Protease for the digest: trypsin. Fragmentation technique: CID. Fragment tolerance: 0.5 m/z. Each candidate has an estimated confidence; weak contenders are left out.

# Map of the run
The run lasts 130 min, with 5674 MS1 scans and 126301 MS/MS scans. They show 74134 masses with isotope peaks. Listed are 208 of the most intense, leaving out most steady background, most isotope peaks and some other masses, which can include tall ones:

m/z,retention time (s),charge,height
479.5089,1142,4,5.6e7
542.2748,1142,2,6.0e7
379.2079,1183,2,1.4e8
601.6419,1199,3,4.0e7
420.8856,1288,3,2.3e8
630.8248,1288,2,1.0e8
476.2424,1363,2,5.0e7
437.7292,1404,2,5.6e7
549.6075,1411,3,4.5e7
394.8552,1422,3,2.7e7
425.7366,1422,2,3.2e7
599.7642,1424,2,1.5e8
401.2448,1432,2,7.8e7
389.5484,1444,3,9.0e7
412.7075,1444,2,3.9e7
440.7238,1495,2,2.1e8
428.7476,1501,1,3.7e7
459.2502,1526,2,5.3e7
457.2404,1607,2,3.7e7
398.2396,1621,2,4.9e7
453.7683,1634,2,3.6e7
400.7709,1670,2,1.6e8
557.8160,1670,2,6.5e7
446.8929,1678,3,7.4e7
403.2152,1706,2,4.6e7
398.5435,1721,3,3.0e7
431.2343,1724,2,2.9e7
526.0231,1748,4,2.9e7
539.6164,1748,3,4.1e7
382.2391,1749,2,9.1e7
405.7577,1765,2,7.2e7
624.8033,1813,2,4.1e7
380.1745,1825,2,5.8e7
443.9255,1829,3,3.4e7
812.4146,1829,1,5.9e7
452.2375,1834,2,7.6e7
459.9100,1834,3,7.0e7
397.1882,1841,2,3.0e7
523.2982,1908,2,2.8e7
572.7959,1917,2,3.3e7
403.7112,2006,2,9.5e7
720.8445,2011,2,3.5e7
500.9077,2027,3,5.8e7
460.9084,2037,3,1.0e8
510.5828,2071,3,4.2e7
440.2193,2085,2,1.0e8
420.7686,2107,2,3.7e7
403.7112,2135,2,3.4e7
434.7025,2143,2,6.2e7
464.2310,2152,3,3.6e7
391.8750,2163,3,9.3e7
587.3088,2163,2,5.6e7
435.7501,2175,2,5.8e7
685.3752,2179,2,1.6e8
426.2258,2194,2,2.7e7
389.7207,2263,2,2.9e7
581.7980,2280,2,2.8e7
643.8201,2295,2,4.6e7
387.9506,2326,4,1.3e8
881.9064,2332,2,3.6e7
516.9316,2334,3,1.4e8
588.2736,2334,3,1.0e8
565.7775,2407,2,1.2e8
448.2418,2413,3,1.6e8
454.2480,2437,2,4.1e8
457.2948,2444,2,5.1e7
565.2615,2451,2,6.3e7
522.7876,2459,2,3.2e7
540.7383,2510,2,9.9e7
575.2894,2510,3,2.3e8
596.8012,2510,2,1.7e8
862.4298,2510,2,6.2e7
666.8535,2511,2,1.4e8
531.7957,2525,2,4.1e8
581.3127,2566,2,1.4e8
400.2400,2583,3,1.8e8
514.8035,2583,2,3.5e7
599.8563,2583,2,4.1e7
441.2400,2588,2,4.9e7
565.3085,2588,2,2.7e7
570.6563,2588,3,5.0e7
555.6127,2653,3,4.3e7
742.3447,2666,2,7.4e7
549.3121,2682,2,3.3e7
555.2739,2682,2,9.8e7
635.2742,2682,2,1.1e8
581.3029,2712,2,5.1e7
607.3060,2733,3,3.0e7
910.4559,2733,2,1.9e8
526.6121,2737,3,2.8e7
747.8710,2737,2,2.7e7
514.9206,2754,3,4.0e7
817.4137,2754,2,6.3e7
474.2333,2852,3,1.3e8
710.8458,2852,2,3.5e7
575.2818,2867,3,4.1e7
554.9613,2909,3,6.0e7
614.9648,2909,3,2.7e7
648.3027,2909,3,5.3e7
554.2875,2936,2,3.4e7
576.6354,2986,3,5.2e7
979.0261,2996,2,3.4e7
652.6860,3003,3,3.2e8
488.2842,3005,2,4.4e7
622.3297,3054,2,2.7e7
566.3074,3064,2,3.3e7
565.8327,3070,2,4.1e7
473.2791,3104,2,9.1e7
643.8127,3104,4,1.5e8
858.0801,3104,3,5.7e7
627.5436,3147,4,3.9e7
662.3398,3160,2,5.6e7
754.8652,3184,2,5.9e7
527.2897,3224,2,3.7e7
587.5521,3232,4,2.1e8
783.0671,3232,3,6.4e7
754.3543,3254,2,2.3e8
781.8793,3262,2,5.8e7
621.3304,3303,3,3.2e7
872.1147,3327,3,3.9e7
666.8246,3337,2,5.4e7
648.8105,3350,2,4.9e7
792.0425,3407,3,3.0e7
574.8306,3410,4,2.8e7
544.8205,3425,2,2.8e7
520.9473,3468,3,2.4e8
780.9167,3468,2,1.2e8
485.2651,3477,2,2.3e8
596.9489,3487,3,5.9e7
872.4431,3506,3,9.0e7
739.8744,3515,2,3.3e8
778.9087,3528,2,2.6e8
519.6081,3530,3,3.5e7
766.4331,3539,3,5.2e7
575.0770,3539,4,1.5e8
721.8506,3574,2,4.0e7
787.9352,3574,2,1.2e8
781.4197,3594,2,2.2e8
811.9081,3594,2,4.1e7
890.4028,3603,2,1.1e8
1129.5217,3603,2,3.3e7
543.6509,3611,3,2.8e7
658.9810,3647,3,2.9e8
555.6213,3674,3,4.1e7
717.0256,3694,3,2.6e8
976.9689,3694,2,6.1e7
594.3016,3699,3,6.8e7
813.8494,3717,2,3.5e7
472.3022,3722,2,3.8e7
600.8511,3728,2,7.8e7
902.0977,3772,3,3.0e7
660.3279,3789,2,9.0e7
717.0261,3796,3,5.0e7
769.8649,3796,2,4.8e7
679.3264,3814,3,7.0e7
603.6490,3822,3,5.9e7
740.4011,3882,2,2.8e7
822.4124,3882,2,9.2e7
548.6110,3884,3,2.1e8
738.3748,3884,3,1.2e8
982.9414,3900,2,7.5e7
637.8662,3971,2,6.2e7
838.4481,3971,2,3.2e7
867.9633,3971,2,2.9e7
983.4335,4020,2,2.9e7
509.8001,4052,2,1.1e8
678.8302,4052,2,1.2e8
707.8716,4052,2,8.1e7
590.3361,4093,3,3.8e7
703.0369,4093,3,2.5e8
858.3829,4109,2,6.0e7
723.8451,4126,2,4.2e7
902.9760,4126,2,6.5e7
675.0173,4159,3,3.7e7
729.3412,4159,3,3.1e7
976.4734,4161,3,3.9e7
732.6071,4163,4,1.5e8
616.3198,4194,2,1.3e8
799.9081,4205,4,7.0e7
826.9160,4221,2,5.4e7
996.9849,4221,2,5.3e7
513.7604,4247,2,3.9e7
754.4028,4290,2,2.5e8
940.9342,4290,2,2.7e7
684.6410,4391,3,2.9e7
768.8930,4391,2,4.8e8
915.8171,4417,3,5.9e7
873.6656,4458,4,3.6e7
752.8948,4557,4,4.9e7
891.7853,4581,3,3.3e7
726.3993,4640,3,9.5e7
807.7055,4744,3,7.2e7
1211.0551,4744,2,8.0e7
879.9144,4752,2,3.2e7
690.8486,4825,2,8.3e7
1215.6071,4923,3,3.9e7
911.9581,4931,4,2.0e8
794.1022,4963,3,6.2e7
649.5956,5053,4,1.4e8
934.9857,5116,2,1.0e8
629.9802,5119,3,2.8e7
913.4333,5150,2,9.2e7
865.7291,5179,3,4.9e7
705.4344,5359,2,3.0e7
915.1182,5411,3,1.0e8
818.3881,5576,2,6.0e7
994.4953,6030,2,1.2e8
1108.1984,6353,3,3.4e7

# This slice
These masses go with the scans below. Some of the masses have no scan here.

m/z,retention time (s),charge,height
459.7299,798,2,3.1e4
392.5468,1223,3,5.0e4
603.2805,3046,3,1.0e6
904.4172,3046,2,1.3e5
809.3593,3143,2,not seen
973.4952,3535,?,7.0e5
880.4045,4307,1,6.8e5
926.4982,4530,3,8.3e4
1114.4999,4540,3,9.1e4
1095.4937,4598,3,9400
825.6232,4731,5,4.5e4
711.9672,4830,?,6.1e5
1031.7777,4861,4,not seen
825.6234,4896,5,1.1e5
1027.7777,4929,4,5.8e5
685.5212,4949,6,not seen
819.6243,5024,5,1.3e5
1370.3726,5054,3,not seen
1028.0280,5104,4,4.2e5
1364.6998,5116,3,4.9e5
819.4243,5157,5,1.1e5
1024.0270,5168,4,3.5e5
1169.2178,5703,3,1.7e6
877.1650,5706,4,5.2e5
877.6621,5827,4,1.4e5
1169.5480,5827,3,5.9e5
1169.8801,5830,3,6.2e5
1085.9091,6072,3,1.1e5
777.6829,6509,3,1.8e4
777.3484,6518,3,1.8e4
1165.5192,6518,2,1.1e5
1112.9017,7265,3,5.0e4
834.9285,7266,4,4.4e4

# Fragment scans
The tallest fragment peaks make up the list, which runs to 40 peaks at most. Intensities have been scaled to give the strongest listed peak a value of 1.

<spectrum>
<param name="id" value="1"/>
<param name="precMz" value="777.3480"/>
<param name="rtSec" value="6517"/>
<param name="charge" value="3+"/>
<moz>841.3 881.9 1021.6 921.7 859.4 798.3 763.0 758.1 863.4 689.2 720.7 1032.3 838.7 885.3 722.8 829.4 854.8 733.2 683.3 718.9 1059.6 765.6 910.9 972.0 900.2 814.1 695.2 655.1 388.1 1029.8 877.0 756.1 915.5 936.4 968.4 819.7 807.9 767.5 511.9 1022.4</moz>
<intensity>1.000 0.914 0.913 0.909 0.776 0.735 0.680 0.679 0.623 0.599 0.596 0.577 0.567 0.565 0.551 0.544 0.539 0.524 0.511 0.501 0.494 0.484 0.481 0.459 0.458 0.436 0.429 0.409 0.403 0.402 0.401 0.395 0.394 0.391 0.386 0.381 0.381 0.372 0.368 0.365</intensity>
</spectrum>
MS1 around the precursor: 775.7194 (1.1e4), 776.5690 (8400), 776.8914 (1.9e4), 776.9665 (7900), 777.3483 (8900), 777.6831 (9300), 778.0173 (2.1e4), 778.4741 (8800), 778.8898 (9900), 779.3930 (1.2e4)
What each peak is: 388.1 (y4) | 689.2 (y6 +DW) | 885.3 (y14 2+) | 655.1 (b11 2+) | 972.0 (b15 2+) | 1021.6 (b16 2+ +V)
Putative peptide: EFGIDPQNMFEFWDWVGGR - strong, 90%

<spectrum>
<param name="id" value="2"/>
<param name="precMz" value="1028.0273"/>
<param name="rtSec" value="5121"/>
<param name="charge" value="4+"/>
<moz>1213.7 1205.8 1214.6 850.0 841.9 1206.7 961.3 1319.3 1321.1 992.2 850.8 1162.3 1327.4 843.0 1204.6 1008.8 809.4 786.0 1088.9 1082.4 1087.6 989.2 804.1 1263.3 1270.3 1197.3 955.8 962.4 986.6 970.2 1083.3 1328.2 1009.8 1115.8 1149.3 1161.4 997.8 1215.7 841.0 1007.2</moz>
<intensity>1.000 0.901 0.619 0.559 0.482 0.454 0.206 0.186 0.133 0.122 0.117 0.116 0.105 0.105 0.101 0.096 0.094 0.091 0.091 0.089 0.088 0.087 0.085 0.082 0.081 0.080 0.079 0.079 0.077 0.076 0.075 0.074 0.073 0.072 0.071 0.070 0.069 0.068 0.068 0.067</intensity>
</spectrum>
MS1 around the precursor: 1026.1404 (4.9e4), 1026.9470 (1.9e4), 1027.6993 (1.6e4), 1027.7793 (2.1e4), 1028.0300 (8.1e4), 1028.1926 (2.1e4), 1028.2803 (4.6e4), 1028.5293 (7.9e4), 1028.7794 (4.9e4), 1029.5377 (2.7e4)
What each peak is: nothing assigned
Putative peptide: unknown

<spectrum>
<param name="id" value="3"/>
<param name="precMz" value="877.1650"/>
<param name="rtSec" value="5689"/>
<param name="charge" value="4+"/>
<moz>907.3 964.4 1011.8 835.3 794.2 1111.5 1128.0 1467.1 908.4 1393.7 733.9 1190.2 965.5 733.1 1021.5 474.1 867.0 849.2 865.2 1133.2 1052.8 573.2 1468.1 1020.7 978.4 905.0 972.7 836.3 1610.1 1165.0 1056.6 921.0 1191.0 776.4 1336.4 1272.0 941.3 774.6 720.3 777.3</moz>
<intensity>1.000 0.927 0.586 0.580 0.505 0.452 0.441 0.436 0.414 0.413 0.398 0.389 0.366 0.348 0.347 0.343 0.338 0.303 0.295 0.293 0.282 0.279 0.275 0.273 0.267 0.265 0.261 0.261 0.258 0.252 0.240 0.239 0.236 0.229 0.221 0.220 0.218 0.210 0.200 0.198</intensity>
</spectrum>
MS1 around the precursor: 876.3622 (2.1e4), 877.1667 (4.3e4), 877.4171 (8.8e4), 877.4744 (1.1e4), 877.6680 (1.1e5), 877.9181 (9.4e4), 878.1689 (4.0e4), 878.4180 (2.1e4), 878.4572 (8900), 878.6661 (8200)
What each peak is: 474.1 (y4) | 573.2 (y5 +V) | 720.3 (y6 +F) | 835.3 (y7 +D) | 964.4 (y8 +E) | 921.0 (y16 2+) | 1020.7 (y18 2+ +IS) | 1056.6 (y19 2+ +A) | 867.0 (y23 3+) | 905.0 (y24 3+ +L) | 794.2 (b6) | 907.3 (b7 +L) | 1133.2 (b19 2+) | 1190.2 (b21 2+ +GG) | 1272.0 (b22 2+ +Y) | 1336.4 (b23 2+ +E) | 1393.7 (b24 2+ +D) | 1467.1 (b25 2+ +F) | 1610.1 (b28 2+ +VEG) | 836.3 (y7 iso1) | 908.4 (b7 iso1) | 965.5 (y8 iso1)
Putative peptide: IEFEQFLPMMQAISNNKDQGGYEDFVEGLR - strong, 90%

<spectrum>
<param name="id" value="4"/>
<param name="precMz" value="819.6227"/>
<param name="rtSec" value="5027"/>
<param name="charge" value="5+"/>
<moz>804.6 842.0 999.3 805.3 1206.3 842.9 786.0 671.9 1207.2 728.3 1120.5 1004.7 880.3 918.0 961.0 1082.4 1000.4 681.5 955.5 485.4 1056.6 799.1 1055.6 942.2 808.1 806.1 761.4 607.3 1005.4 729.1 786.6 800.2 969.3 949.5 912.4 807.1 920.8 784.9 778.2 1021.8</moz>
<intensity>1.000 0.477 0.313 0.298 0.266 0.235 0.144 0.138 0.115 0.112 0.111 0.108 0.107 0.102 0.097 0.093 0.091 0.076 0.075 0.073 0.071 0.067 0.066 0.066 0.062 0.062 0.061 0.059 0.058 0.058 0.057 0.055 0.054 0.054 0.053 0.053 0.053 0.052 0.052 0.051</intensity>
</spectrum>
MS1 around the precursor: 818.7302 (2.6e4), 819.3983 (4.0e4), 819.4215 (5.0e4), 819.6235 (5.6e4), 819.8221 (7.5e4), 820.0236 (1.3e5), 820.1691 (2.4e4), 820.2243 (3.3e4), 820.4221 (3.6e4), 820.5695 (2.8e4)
What each peak is: 1206.3 (y21 2+) | 804.6 (y21 3+) | 918.0 (y24 3+ +LNL) | 1004.7 (y26 3+ +ME) | 969.3 (b9) | 485.4 (b9 2+) | 1082.4 (b10 +I) | 671.9 (b12 2+ +ME) | 728.3 (b13 2+ +L) | 842.0 (b15 2+ +NL) | 880.3 (b8-H2O or y23 3+)
Putative peptide: HLEGMSDQAIMELNLPTGIPIVYELDQN(deam)LKPTKPMR at M+1 - moderate, 70% or HLEGMSDQAIMELNLPTGIPIVYELDQ(deam)NLKPTKPMR at M+1 - very weak, 15%

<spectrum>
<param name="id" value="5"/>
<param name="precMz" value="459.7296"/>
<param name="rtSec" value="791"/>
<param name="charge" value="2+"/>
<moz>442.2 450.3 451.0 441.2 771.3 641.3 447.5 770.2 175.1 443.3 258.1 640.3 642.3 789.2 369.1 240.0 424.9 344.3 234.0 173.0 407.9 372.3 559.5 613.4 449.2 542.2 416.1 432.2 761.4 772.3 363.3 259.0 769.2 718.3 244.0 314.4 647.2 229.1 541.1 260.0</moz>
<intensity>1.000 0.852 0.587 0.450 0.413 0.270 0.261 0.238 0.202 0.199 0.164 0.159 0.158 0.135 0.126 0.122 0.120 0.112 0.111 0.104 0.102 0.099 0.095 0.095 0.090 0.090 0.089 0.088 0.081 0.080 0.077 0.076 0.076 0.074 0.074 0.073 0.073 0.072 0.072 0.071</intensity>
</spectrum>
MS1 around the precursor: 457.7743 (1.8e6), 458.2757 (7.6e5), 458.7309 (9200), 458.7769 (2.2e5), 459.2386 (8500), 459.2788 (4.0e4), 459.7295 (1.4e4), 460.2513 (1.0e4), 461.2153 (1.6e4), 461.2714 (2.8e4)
What each peak is: nothing assigned
Putative peptide: none found

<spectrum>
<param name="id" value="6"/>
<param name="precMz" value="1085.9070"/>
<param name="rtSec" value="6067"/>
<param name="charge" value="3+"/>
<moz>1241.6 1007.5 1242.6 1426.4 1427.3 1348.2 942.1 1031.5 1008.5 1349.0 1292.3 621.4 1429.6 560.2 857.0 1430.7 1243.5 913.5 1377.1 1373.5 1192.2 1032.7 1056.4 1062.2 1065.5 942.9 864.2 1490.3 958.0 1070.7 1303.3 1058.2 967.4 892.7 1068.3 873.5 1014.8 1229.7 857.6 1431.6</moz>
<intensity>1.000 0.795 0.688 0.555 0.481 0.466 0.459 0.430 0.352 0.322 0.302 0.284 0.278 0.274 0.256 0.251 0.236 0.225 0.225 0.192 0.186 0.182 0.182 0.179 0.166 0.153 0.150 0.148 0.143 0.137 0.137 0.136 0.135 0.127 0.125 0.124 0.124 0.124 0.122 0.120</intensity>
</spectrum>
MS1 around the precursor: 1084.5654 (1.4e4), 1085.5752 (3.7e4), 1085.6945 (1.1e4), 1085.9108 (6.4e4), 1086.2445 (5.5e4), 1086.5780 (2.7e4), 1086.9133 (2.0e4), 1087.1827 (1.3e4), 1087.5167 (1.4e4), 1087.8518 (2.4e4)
What each peak is: 560.2 (y5) | 873.5 (y8 +SLI) | 1241.6 (y12) | 621.4 (y12 2+) | 1429.6 (y14 +GM) | 892.7 (y18 2+) | 857.0 (b16 2+) | 913.5 (b17 2+ +I) | 942.1 (b18 2+ +G) | 1007.5 (b19 2+ +M) | 1348.2 (b26 2+) | 1377.1 (b27 2+ +G) | 1426.4 (b28 2+ +V) | 1490.3 (b29 2+ +Q) | 1056.4 (b10-H2O or b20 2+) | 1242.6 (y12 iso1) | 1430.7 (y14 iso1)
Putative peptide: VDPQLVDGHLSYFLGAIGMPGLTSLIGVQEK at M+1 - strong, 90%

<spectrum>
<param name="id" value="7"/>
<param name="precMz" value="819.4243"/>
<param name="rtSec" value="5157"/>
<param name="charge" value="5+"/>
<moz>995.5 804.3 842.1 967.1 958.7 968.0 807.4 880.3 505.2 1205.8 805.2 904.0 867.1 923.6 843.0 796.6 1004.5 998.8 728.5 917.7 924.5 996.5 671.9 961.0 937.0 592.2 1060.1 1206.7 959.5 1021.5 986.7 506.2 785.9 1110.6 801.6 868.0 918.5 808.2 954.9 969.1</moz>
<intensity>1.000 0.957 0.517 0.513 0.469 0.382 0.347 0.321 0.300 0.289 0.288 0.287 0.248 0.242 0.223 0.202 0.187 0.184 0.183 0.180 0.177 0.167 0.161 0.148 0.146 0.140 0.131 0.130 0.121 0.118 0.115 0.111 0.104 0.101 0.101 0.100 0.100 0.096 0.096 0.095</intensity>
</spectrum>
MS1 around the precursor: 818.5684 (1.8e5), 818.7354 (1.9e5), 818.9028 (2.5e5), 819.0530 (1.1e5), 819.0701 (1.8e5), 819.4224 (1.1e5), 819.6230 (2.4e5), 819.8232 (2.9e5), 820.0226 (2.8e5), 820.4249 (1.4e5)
What each peak is: 867.1 (y14 2+) | 1205.8 (y21 2+) | 804.3 (y21 3+) | 917.7 (y24 3+ +LNL) | 1004.5 (y26 3+ +ME) | 671.9 (b12 2+) | 728.5 (b13 2+ +L) | 842.1 (b15 2+ or y22 3+) | 880.3 (y23 3+ or b8-H2O)
Putative peptide: HLEGMSDQAIMELNLPTGIPIVYELDQNLKPTKPMR at M+1 - weak, 55%

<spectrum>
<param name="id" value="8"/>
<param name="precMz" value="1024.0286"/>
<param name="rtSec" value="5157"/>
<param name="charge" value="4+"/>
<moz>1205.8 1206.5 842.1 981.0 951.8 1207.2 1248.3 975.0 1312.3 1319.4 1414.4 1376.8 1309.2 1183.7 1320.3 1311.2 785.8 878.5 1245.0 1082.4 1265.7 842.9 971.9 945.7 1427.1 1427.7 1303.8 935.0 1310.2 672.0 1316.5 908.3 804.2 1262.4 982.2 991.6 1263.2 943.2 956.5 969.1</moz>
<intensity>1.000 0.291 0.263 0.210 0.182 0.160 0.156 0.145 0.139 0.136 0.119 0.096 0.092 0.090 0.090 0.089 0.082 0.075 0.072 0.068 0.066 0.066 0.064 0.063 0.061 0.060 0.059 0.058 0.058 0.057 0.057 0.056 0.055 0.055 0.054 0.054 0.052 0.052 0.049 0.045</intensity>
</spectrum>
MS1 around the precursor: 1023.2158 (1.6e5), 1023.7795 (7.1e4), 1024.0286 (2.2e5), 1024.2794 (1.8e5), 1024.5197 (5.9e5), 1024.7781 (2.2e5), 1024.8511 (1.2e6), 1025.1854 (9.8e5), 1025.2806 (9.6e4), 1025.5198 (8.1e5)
What each peak is: 1205.8 (y21 2+) | 1319.4 (y23 2+ +NL) | 1082.4 (b10) | 672.0 (b12 2+ +ME) | 1427.7 (a13) | 785.8 (b14 2+ or y13 2+) | 842.1 (b15 2+ or y22 3+)
Putative peptide: HLEGMSDQAIMELNLPTGIPIVYELDQNLKPTKPMR at M+1 - weak, 45%

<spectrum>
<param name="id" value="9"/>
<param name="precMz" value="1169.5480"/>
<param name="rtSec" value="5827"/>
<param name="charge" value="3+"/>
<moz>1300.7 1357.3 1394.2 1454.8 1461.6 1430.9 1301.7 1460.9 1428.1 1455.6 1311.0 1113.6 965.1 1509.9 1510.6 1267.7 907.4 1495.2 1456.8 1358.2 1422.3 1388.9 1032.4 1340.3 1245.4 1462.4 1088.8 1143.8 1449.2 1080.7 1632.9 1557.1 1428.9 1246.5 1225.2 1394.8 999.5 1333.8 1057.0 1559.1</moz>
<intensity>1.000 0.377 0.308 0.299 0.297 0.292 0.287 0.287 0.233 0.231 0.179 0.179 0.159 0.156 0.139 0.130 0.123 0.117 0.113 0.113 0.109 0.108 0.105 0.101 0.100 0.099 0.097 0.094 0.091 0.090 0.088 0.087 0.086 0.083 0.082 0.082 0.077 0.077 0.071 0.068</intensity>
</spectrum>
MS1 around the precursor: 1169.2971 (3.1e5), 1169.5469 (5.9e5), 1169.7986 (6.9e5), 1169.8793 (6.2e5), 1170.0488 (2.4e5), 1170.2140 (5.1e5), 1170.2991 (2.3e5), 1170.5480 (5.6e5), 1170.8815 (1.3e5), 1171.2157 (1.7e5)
What each peak is: 965.1 (y17 2+) | 1057.0 (y19 2+ +AI) | 1300.7 (y23 2+) | 1357.3 (y24 2+ +L) | 1430.9 (y25 2+ +F) | 1495.2 (y26 2+ +Q) | 1559.1 (y27 2+ +E) | 1632.9 (y28 2+ +F) | 907.4 (b7) | 1394.2 (b24 2+)
Putative peptide: IEFEQFLPMMQAISNN(deam)KDQGGYEDFVEGLR - very weak, 30% or IEFEQFLPMMQAISNNKDQ(deam)GGYEDFVEGLR - very weak, 30% or IEFEQFLPMMQAISN(deam)NKDQGGYEDFVEGLR - very weak, 25%

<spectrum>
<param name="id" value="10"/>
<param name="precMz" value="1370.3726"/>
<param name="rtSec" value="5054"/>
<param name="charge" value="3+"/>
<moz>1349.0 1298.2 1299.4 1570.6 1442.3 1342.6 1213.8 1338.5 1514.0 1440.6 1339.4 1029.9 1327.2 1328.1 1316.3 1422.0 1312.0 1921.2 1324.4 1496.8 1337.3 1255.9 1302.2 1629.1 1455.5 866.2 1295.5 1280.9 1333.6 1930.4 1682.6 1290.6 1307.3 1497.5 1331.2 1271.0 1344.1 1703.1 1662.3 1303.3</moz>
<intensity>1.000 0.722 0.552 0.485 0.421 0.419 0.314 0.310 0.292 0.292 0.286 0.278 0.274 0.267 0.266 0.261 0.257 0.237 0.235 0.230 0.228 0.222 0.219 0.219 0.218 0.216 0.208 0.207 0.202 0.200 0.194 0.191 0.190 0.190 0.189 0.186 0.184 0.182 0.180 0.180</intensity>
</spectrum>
What each peak is: 1213.8 (y21 2+) | 1514.0 (y26 2+) | 1570.6 (y27 2+ +I) | 1342.6 (b12) | 1455.5 (b13 +L) | 1440.6 (b26 2+) | 1682.6 (b30 2+) | 1324.4 (y35 3+ or b12-H2O)
Putative peptide: HLEGMSDQAIMELNLPTGIPIVYELDQNLKPTKPM(ox)R at M+1 - very weak, 35%

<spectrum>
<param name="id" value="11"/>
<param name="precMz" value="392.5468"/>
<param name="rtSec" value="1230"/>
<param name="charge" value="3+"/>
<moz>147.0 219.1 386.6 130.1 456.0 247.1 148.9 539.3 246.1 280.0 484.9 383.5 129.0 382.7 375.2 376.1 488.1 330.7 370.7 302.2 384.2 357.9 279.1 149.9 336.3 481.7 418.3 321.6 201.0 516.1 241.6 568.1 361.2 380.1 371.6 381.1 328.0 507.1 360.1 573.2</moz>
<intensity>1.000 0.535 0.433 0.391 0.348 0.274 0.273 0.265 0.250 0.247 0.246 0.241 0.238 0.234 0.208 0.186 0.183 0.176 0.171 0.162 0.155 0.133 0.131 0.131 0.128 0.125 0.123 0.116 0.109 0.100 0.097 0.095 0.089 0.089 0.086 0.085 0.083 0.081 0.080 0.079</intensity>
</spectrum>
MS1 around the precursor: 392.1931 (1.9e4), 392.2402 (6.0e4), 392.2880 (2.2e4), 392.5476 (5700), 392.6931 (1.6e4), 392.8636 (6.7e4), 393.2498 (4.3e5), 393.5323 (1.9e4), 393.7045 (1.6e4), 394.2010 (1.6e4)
What each peak is: nothing assigned
Putative peptide: unidentified

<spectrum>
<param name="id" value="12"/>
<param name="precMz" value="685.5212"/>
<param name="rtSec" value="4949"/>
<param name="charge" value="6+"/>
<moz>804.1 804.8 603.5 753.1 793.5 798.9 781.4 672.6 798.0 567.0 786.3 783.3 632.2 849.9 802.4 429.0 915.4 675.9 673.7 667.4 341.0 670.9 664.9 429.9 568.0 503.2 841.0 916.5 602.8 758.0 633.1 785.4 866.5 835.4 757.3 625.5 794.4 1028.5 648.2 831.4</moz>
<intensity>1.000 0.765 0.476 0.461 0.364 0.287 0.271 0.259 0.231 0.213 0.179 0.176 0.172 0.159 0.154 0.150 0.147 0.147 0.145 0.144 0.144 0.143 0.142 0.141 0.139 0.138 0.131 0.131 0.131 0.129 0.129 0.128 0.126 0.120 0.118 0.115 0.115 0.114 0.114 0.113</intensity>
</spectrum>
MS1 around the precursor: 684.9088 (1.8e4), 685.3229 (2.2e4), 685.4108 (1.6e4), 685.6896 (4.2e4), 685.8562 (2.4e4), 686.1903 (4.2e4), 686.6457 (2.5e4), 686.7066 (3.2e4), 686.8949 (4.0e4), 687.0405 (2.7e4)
What each peak is: 632.2 (y5) | 785.4 (y13 2+) | 804.1 (y21 3+) | 786.3 (b7) | 793.5 (b14 2+) | 849.9 (b15 2+ +L)
Putative peptide: HLEGM(ox)SDQAIMELNLPTGIPIVYELDQNLKPTKPMR - weak, 60% or HLEGMSDQAIM(ox)ELNLPTGIPIVYELDQNLKPTKPMR - very weak, 30%

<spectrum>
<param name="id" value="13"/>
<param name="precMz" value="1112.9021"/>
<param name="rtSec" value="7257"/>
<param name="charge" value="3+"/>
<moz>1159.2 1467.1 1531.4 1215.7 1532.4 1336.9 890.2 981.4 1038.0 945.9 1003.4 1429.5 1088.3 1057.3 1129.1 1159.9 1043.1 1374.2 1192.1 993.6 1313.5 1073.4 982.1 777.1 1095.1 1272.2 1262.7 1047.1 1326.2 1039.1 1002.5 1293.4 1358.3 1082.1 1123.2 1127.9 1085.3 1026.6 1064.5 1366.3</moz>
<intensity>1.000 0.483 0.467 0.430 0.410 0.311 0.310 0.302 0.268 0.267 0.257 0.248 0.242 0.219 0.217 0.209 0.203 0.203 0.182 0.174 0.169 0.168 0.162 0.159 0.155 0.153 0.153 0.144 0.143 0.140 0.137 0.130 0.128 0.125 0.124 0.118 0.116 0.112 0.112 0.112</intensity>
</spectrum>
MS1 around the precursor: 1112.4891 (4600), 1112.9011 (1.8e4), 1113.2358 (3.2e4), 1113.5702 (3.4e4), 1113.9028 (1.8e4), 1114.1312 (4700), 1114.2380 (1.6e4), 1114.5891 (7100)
What each peak is: 945.9 (y18 2+) | 981.4 (y19 2+ +A) | 1038.0 (y20 2+ +L) | 1159.2 (y22 2+ +LE) | 1215.7 (y23 2+ +I) | 1272.2 (y24 2+ +L) | 1336.9 (y25 2+ +E) | 1467.1 (y27 2+ +ME) | 1262.7 (b10) | 1002.5 (b8-H2O) | 1003.4 (b8-NH3) | 1531.4 (y28 2+ or b28 2+)
Putative peptide: QFEMEELILELAAQVLEDKGVGFGLVDSEK - strong, 90%

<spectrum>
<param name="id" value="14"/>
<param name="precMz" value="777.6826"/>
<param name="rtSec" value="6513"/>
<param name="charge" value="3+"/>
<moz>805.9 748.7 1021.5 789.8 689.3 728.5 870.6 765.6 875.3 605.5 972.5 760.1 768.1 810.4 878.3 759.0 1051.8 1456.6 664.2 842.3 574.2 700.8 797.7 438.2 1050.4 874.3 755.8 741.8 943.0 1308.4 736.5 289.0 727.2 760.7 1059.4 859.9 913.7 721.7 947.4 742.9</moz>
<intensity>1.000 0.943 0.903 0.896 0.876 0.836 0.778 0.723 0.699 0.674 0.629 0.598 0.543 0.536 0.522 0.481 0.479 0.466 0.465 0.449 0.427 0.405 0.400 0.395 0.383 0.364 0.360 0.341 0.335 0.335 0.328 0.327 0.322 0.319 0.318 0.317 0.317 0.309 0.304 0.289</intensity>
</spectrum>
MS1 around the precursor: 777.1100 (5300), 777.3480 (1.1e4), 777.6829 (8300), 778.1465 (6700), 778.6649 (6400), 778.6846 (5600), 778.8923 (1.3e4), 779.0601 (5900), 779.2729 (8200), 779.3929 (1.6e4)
What each peak is: 289.0 (y3 +GGR) | 574.2 (y5 +WV) | 689.3 (y6 +D) | 875.3 (y7 +W) | 438.2 (y7 2+) | 1308.4 (b11) | 728.5 (b12 2+ +F) | 1021.5 (b16 2+) | 1050.4 (b17 2+ +G)
Putative peptide: EFGIDPQNMFEFWDWVGGR at M+1 - moderate, 75%

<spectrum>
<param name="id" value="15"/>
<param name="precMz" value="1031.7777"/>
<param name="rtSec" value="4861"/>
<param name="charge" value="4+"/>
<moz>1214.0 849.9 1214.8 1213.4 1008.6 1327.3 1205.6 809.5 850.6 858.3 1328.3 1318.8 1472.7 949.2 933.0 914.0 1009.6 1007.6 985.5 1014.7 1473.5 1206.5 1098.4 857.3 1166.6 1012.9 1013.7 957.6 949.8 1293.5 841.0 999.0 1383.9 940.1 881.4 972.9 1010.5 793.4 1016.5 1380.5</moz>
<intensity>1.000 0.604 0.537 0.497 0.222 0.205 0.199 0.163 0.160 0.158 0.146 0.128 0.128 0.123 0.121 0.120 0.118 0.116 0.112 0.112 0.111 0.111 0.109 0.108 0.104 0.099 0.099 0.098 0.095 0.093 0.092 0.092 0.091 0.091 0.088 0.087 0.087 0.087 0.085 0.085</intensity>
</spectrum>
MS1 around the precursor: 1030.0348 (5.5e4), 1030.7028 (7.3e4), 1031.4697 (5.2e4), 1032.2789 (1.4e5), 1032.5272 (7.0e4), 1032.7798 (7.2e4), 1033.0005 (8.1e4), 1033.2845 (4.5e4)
What each peak is: 1214.0 (y21 2+) | 1327.3 (y23 2+ +NL) | 1383.9 (y24 2+ +L) | 985.5 (b9) | 1098.4 (b10 +I) | 849.9 (b15 2+) | 949.2 (b17 2+ +PT) | 793.4 (b14 2+ or y13 2+)
Putative peptide: HLEGM(ox)SDQAIMELNLPTGIPIVYELDQNLKPTKPM(ox)R - weak, 40% or HLEGMSDQAIM(ox)ELNLPTGIPIVYELDQNLKPTKPM(ox)R - very weak, 15%

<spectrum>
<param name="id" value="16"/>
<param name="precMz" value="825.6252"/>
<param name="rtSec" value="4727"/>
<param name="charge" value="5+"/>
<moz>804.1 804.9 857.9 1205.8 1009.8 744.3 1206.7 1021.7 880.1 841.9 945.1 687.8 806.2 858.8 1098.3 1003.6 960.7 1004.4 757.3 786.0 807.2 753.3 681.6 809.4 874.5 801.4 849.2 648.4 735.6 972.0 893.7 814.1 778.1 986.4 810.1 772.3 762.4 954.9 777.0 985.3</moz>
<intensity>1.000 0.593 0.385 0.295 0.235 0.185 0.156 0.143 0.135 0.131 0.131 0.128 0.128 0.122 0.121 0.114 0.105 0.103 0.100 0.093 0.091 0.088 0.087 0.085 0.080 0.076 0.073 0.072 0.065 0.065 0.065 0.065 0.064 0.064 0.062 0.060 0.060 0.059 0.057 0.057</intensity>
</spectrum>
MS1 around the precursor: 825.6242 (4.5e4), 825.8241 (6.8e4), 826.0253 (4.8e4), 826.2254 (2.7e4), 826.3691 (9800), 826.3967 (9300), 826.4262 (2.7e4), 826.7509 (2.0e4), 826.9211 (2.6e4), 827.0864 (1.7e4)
What each peak is: 1021.7 (y17 2+) | 1205.8 (y21 2+) | 804.1 (y21 3+) | 841.9 (y22 3+ +L) | 960.7 (y25 3+ +ELN) | 1098.3 (b10) | 687.8 (b12 2+ +M(ox)E) | 744.3 (b13 2+ +L) | 801.4 (b14 2+ +N) | 857.9 (b15 2+ +L)
Putative peptide: HLEGM(ox)SDQAIM(ox)ELNLPTGIPIVYELDQNLKPTKPMR - strong, 90%

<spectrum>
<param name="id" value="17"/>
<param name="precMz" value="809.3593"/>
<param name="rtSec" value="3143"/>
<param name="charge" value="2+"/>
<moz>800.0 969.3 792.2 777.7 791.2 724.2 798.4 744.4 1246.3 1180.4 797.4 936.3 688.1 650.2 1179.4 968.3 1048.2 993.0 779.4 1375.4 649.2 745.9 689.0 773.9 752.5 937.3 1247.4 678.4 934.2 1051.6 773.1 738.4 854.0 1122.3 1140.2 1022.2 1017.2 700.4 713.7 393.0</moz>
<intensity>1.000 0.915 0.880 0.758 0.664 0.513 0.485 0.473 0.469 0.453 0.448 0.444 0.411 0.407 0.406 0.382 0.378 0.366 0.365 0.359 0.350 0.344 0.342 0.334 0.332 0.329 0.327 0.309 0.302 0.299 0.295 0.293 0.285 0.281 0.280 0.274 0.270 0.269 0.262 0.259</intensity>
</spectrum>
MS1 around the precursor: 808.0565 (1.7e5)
What each peak is: 724.2 (y6) | 969.3 (y8 +NM) | 1246.3 (y10 +NY) | 1375.4 (y11 +E) | 688.1 (y11 2+) | 649.2 (b5) | 800.0 (prec-H2O 2+) | 1247.4 (y10 iso1)
Putative peptide: LEENYNMN(deam)DALYK - very weak, 30% or LEENYN(deam)MNDALYK - very weak, 10% or LEEN(deam)YNMNDALYK - very weak, 5%

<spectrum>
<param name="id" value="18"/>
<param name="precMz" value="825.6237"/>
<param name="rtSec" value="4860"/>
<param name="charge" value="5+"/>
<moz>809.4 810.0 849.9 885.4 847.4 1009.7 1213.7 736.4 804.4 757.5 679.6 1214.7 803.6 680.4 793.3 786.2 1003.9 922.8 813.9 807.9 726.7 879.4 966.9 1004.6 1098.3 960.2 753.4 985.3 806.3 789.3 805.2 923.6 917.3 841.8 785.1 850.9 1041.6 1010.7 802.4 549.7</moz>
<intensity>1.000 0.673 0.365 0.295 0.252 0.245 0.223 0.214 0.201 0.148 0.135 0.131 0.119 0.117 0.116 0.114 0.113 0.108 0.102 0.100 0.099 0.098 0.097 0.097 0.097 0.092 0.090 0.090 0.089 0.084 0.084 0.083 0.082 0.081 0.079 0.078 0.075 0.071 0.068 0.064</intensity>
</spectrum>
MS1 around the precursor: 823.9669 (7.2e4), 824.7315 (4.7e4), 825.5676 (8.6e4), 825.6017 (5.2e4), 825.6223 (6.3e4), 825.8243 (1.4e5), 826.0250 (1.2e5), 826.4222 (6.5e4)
What each peak is: 1213.7 (y21 2+) | 809.4 (y21 3+) | 885.4 (y23 3+ +NL) | 1009.7 (y26 3+ +MEL) | 786.2 (b7) | 985.3 (b9 +QA) | 1098.3 (b10 +I) | 549.7 (b10 2+) | 736.4 (b13 2+ +MEL) | 849.9 (b15 2+ +NL) | 793.3 (b14 2+ or y13 2+)
Putative peptide: HLEGM(ox)SDQAIMELNLPTGIPIVYELDQNLKPTKPM(ox)R - weak, 55%

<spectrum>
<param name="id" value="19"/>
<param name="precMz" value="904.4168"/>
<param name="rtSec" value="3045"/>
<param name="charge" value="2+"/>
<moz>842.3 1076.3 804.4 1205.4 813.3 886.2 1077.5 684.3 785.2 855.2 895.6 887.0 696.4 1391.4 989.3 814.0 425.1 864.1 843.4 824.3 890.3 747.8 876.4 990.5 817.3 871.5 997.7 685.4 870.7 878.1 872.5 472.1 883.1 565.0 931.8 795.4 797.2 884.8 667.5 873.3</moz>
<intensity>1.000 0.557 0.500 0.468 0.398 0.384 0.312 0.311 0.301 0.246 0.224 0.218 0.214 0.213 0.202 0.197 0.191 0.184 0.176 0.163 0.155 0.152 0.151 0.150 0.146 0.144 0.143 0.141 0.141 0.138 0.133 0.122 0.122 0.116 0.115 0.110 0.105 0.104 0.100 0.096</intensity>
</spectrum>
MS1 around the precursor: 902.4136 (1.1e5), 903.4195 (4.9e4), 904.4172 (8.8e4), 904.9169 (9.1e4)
What each peak is: 425.1 (y3 +HIR) | 684.3 (y6 +GSD) | 785.2 (y7 +T) | 842.3 (y8 +G) | 989.3 (y9 +F) | 1076.3 (y10 +S) | 1205.4 (y11 +E) | 1391.4 (y13 +GE) | 696.4 (y13 2+) | 747.8 (y14 2+ +C) | 804.4 (y15 2+ +L) | 817.3 (b16 2+) | 824.3 (y8-H2O) | 795.4 (y15-H2O 2+) | 685.4 (y6 iso1) | 843.4 (y8 iso1) | 990.5 (y9 iso1) | 1077.5 (y10 iso1)
Putative peptide: LSLCGEESFGTGSDHIR - very strong, 99%

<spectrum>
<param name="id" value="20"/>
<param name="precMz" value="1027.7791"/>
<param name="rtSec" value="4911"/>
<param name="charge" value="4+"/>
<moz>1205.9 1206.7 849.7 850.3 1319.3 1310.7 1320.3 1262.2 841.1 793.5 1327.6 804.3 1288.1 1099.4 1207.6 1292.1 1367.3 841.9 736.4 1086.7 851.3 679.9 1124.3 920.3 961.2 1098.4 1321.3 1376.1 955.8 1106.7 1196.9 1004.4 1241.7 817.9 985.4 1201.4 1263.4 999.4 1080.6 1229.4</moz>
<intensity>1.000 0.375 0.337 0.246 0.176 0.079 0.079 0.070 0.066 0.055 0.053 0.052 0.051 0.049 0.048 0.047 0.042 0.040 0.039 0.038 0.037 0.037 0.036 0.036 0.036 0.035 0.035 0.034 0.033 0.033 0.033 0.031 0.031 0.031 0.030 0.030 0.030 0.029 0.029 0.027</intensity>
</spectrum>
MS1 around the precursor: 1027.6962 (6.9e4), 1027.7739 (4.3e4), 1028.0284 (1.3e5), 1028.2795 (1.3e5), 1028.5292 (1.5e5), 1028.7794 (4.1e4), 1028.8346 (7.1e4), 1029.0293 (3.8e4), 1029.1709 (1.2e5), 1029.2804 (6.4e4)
Compared with scan 16, the neutral mass is about 16.00 Da lighter. Recurring here: scan 16's b10 and y21 2+. Moved by the same mass, divided by the ion's charge: that scan's b15 2+ to 849.7.
What each peak is: 1327.6 (y11) | 1106.7 (y19 2+) | 1205.9 (y21 2+ +PT) | 1319.3 (y23 2+ +NL) | 985.4 (b9) | 1098.4 (b10 +I) | 1229.4 (b11 +M) | 849.7 (b15 2+)
Putative peptide: HLEGM(ox)SDQAIMELNLPTGIPIVYELDQNLKPTKPMR - moderate, 80% or HLEGMSDQAIM(ox)ELNLPTGIPIVYELDQNLKPTKPMR - very weak, 5%

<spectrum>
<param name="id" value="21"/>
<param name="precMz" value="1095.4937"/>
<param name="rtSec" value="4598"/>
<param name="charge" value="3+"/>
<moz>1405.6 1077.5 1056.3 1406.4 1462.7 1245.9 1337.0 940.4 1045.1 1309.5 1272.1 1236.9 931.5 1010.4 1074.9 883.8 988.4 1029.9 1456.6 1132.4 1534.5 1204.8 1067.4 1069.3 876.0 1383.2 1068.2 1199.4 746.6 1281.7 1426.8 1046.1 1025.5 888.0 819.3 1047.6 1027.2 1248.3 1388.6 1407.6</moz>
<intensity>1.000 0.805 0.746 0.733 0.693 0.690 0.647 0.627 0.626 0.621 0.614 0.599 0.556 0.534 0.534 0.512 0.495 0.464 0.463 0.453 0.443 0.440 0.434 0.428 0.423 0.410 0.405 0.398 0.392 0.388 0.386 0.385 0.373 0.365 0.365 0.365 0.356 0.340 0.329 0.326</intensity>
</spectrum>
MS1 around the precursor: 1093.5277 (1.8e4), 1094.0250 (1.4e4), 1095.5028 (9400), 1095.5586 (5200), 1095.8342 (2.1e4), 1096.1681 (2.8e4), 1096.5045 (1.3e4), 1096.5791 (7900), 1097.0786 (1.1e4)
What each peak is: 988.4 (y9) | 1132.4 (y11 +SG) | 1405.6 (y14 +GTD) | 1534.5 (y15 +E) | 1067.4 (b9) | 1309.5 (b11 +LE) | 819.3 (b14 2+ +ISQ) | 876.0 (b15 2+ +L) | 940.4 (b16 2+ +E) | 1077.5 (b19 2+ +GTD) | 1199.4 (b22 2+ +SGT) | 1383.2 (b25 2+ +YTC) | 1426.8 (b26 2+ +S) | 1406.4 (y14 iso1)
Putative peptide: FSFHDNTAFLEISQLEGTDSGTYTCSATNK - strong, 90%

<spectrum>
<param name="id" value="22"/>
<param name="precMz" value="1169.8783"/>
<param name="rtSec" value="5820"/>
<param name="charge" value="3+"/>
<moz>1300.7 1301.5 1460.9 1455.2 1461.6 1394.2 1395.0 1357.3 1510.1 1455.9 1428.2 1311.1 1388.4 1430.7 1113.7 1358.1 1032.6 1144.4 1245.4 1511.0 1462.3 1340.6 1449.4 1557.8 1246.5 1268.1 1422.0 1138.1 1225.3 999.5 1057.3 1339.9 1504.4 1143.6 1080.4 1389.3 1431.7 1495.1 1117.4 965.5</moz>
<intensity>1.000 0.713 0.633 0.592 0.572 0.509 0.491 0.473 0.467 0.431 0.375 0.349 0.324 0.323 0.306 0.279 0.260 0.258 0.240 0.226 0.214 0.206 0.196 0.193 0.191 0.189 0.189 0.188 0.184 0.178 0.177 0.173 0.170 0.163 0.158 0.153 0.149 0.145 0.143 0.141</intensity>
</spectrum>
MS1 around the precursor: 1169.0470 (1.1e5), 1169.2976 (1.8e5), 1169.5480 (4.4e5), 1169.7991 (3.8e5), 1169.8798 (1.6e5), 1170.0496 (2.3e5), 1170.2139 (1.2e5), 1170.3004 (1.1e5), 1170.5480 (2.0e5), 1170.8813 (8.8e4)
What each peak is: nothing assigned
Putative peptide: no peptide assigned

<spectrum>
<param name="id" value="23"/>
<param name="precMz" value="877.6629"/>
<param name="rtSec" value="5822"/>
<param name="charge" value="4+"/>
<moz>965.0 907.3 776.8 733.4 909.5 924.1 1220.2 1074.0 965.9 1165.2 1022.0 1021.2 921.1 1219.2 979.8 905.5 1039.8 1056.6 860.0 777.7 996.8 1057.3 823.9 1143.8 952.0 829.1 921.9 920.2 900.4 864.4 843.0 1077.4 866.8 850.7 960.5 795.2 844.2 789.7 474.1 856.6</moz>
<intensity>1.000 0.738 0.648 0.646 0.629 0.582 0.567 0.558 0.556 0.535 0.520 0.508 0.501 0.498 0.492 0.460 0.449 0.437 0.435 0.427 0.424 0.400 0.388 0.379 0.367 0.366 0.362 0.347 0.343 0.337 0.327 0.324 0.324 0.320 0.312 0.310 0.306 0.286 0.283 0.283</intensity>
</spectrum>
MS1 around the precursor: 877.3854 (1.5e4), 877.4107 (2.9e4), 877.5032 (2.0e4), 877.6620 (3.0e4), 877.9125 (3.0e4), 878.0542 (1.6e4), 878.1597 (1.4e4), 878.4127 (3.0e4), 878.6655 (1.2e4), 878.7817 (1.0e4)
What each peak is: 474.1 (y4) | 864.4 (y15 2+) | 965.0 (y17 2+ +SN) | 1057.3 (y19 2+ +AI) | 907.3 (b7) | 789.7 (b13 2+)
Putative peptide: IEFEQFLPMMQAISNN(deam)KDQGGYEDFVEGLR at M+1 - weak, 60% or IEFEQFLPMMQAISN(deam)NKDQGGYEDFVEGLR at M+1 - very weak, 15% or IEFEQFLPMMQAISN(deam)N(deam)KDQGGYEDFVEGLR - very weak, 5%

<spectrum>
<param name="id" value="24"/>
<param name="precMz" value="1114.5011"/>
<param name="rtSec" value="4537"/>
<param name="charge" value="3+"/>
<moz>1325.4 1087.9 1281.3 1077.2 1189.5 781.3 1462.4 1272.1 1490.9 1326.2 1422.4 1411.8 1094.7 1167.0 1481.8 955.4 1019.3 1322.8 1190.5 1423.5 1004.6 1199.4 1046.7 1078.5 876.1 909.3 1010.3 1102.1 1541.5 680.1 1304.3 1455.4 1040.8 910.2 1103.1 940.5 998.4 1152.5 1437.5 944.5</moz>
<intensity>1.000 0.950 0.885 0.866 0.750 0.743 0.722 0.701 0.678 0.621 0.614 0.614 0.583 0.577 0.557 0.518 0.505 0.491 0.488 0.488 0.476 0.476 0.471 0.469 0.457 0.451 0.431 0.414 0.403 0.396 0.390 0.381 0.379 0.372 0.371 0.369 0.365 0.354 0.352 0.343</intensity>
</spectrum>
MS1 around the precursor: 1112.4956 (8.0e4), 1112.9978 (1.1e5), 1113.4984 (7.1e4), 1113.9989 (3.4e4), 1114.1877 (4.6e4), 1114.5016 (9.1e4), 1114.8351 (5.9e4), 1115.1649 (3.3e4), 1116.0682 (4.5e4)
Compared with scan 21, the neutral mass is about 57.02 Da heavier. The peaks in common include scan 21's b15 2+, b16 2+, b19 2+ and b22 2+. Shifted by that mass, divided by the ion's charge: scan 21's b26 2+ to 1455.4, y11 to 1189.5, y14 to 1462.4.
What each peak is: 680.1 (y6) | 781.3 (y7 +T) | 944.5 (y8 +Y) | 1102.1 (y10 +GT) | 1189.5 (y11 +S) | 1304.3 (y12 +D) | 1462.4 (y14 +GT) | 1422.4 (b12) | 876.1 (b15 2+ +SQL) | 940.5 (b16 2+ +E) | 1019.3 (b18 2+ +GT) | 1077.2 (b19 2+ +D) | 1199.4 (b22 2+ +SGT) | 1281.3 (b23 2+ +Y) | 1455.4 (b26 2+ +TC(cam)S) | 1490.9 (b27 2+ +A) | 1541.5 (b28 2+ +T) | 1411.8 (b25 2+ or y26 2+) | 1190.5 (y11 iso1) | 1423.5 (b12 iso1)
Putative peptide: FSFHDNTAFLEISQLEGTDSGTYTC(cam)SATNK - strong, 90%

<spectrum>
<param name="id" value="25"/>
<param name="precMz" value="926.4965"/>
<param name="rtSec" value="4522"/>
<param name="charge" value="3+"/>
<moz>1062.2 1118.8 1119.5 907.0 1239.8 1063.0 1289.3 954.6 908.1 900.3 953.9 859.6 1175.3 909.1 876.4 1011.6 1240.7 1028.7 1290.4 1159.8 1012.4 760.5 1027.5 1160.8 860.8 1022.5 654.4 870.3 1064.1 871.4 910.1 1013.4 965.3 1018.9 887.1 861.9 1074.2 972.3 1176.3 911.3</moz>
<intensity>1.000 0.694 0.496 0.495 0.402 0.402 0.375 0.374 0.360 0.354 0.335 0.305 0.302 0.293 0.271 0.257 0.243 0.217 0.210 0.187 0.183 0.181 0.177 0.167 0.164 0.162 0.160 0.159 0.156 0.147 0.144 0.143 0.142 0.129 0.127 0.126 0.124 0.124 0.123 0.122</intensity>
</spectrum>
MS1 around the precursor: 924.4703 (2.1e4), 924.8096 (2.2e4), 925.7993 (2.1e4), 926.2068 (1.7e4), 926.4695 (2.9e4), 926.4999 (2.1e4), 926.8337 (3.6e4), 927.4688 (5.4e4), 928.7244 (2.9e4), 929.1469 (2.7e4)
What each peak is: 953.9 (y18 2+) | 1011.6 (y19 2+ +D) | 1062.2 (y20 2+ +T) | 1118.8 (y21 2+ +I) | 1239.8 (y23 2+ +EI) | 1289.3 (y24 2+ +V) | 654.4 (b6) | 870.3 (b8 +TD) | 1175.3 (y22 2+ or b22 2+)
Putative peptide: AQVEIITDGEEPAEMIQVLGPKPALK at M+1 - strong, 85%

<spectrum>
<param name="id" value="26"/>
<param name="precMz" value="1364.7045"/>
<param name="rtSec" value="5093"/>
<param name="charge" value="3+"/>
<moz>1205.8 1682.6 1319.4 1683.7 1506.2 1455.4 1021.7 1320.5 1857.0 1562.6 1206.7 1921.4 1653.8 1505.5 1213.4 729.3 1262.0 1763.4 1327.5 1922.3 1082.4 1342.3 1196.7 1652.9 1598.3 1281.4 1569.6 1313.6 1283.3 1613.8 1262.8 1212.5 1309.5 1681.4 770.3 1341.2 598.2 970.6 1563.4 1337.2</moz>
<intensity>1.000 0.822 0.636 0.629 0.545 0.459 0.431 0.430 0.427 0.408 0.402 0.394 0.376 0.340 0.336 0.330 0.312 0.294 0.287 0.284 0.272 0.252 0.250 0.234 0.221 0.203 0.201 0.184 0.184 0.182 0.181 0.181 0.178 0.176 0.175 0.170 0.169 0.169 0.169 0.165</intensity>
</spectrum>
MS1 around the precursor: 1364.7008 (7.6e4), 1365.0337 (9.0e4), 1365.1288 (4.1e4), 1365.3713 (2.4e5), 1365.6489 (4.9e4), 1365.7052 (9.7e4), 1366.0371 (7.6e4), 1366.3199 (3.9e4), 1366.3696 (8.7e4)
What each peak is: 729.3 (y6) | 970.6 (y8 +LK) | 1212.5 (y10 +QN) | 1327.5 (y11 +D) | 1021.7 (y17 2+) | 1205.8 (y21 2+) | 1319.4 (y23 2+ +NL) | 1506.2 (y26 2+ +MEL) | 1562.6 (y27 2+ +I) | 1598.3 (y28 2+ +A) | 1763.4 (y31 2+ +SDQ) | 1857.0 (y33 2+ +GM) | 1921.4 (y34 2+ +E) | 1281.4 (y34 3+) | 770.3 (b7) | 1082.4 (b10 +QAI) | 1213.4 (b11 +M) | 1342.3 (b12 +E) | 1455.4 (b13 +L) | 1682.6 (b15 +NL) | 1309.5 (y11-H2O) | 1196.7 (y21-H2O 2+) | 1652.9 (y29-H2O 2+) | 1262.0 (y22 2+ or b23 2+) | 1569.6 (y13 or b14) | 1683.7 (b15 iso1)
Putative peptide: HLEGMSDQAIMELNLPTGIPIVYELDQNLKPTKPMR - very strong, 99%

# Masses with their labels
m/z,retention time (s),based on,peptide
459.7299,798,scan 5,unassigned
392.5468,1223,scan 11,unassigned
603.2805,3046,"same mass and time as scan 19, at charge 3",LSLCGEESFGTGSDHIR
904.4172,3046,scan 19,LSLCGEESFGTGSDHIR
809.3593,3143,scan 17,LEENYNMN(deam)DALYK (only a guess)
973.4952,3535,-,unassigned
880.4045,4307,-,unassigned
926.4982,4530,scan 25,AQVEIITDGEEPAEMIQVLGPKPALK at M+1
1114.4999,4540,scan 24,FSFHDNTAFLEISQLEGTDSGTYTC(cam)SATNK
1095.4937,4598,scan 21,FSFHDNTAFLEISQLEGTDSGTYTCSATNK
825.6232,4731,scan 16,HLEGM(ox)SDQAIM(ox)ELNLPTGIPIVYELDQNLKPTKPMR
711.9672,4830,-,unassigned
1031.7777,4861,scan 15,HLEGM(ox)SDQAIMELNLPTGIPIVYELDQNLKPTKPM(ox)R (only a guess)
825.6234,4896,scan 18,HLEGM(ox)SDQAIMELNLPTGIPIVYELDQNLKPTKPM(ox)R (uncertain)
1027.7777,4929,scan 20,HLEGM(ox)SDQAIMELNLPTGIPIVYELDQNLKPTKPMR (site uncertain)
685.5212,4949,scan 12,HLEGM(ox)SDQAIMELNLPTGIPIVYELDQNLKPTKPMR (site uncertain)
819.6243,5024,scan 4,HLEGMSDQAIMELNLPTGIPIVYELDQN(deam)LKPTKPMR at M+1 (uncertain)
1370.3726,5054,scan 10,HLEGMSDQAIMELNLPTGIPIVYELDQNLKPTKPM(ox)R at M+1 (only a guess)
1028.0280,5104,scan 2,unassigned
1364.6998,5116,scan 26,HLEGMSDQAIMELNLPTGIPIVYELDQNLKPTKPMR
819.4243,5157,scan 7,HLEGMSDQAIMELNLPTGIPIVYELDQNLKPTKPMR at M+1 (uncertain)
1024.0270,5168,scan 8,HLEGMSDQAIMELNLPTGIPIVYELDQNLKPTKPMR at M+1 (only a guess)
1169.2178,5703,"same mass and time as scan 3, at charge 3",IEFEQFLPMMQAISNNKDQGGYEDFVEGLR
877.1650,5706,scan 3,IEFEQFLPMMQAISNNKDQGGYEDFVEGLR
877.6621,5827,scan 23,IEFEQFLPMMQAISNN(deam)KDQGGYEDFVEGLR at M+1 (uncertain)
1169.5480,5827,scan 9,IEFEQFLPMMQAISNN(deam)KDQGGYEDFVEGLR (site uncertain)
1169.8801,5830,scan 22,unassigned
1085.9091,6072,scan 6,VDPQLVDGHLSYFLGAIGMPGLTSLIGVQEK at M+1
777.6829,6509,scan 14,EFGIDPQNMFEFWDWVGGR at M+1 (uncertain)
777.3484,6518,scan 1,EFGIDPQNMFEFWDWVGGR
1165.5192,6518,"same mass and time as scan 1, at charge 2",EFGIDPQNMFEFWDWVGGR
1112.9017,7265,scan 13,QFEMEELILELAAQVLEDKGVGFGLVDSEK
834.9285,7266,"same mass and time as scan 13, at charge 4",QFEMEELILELAAQVLEDKGVGFGLVDSEK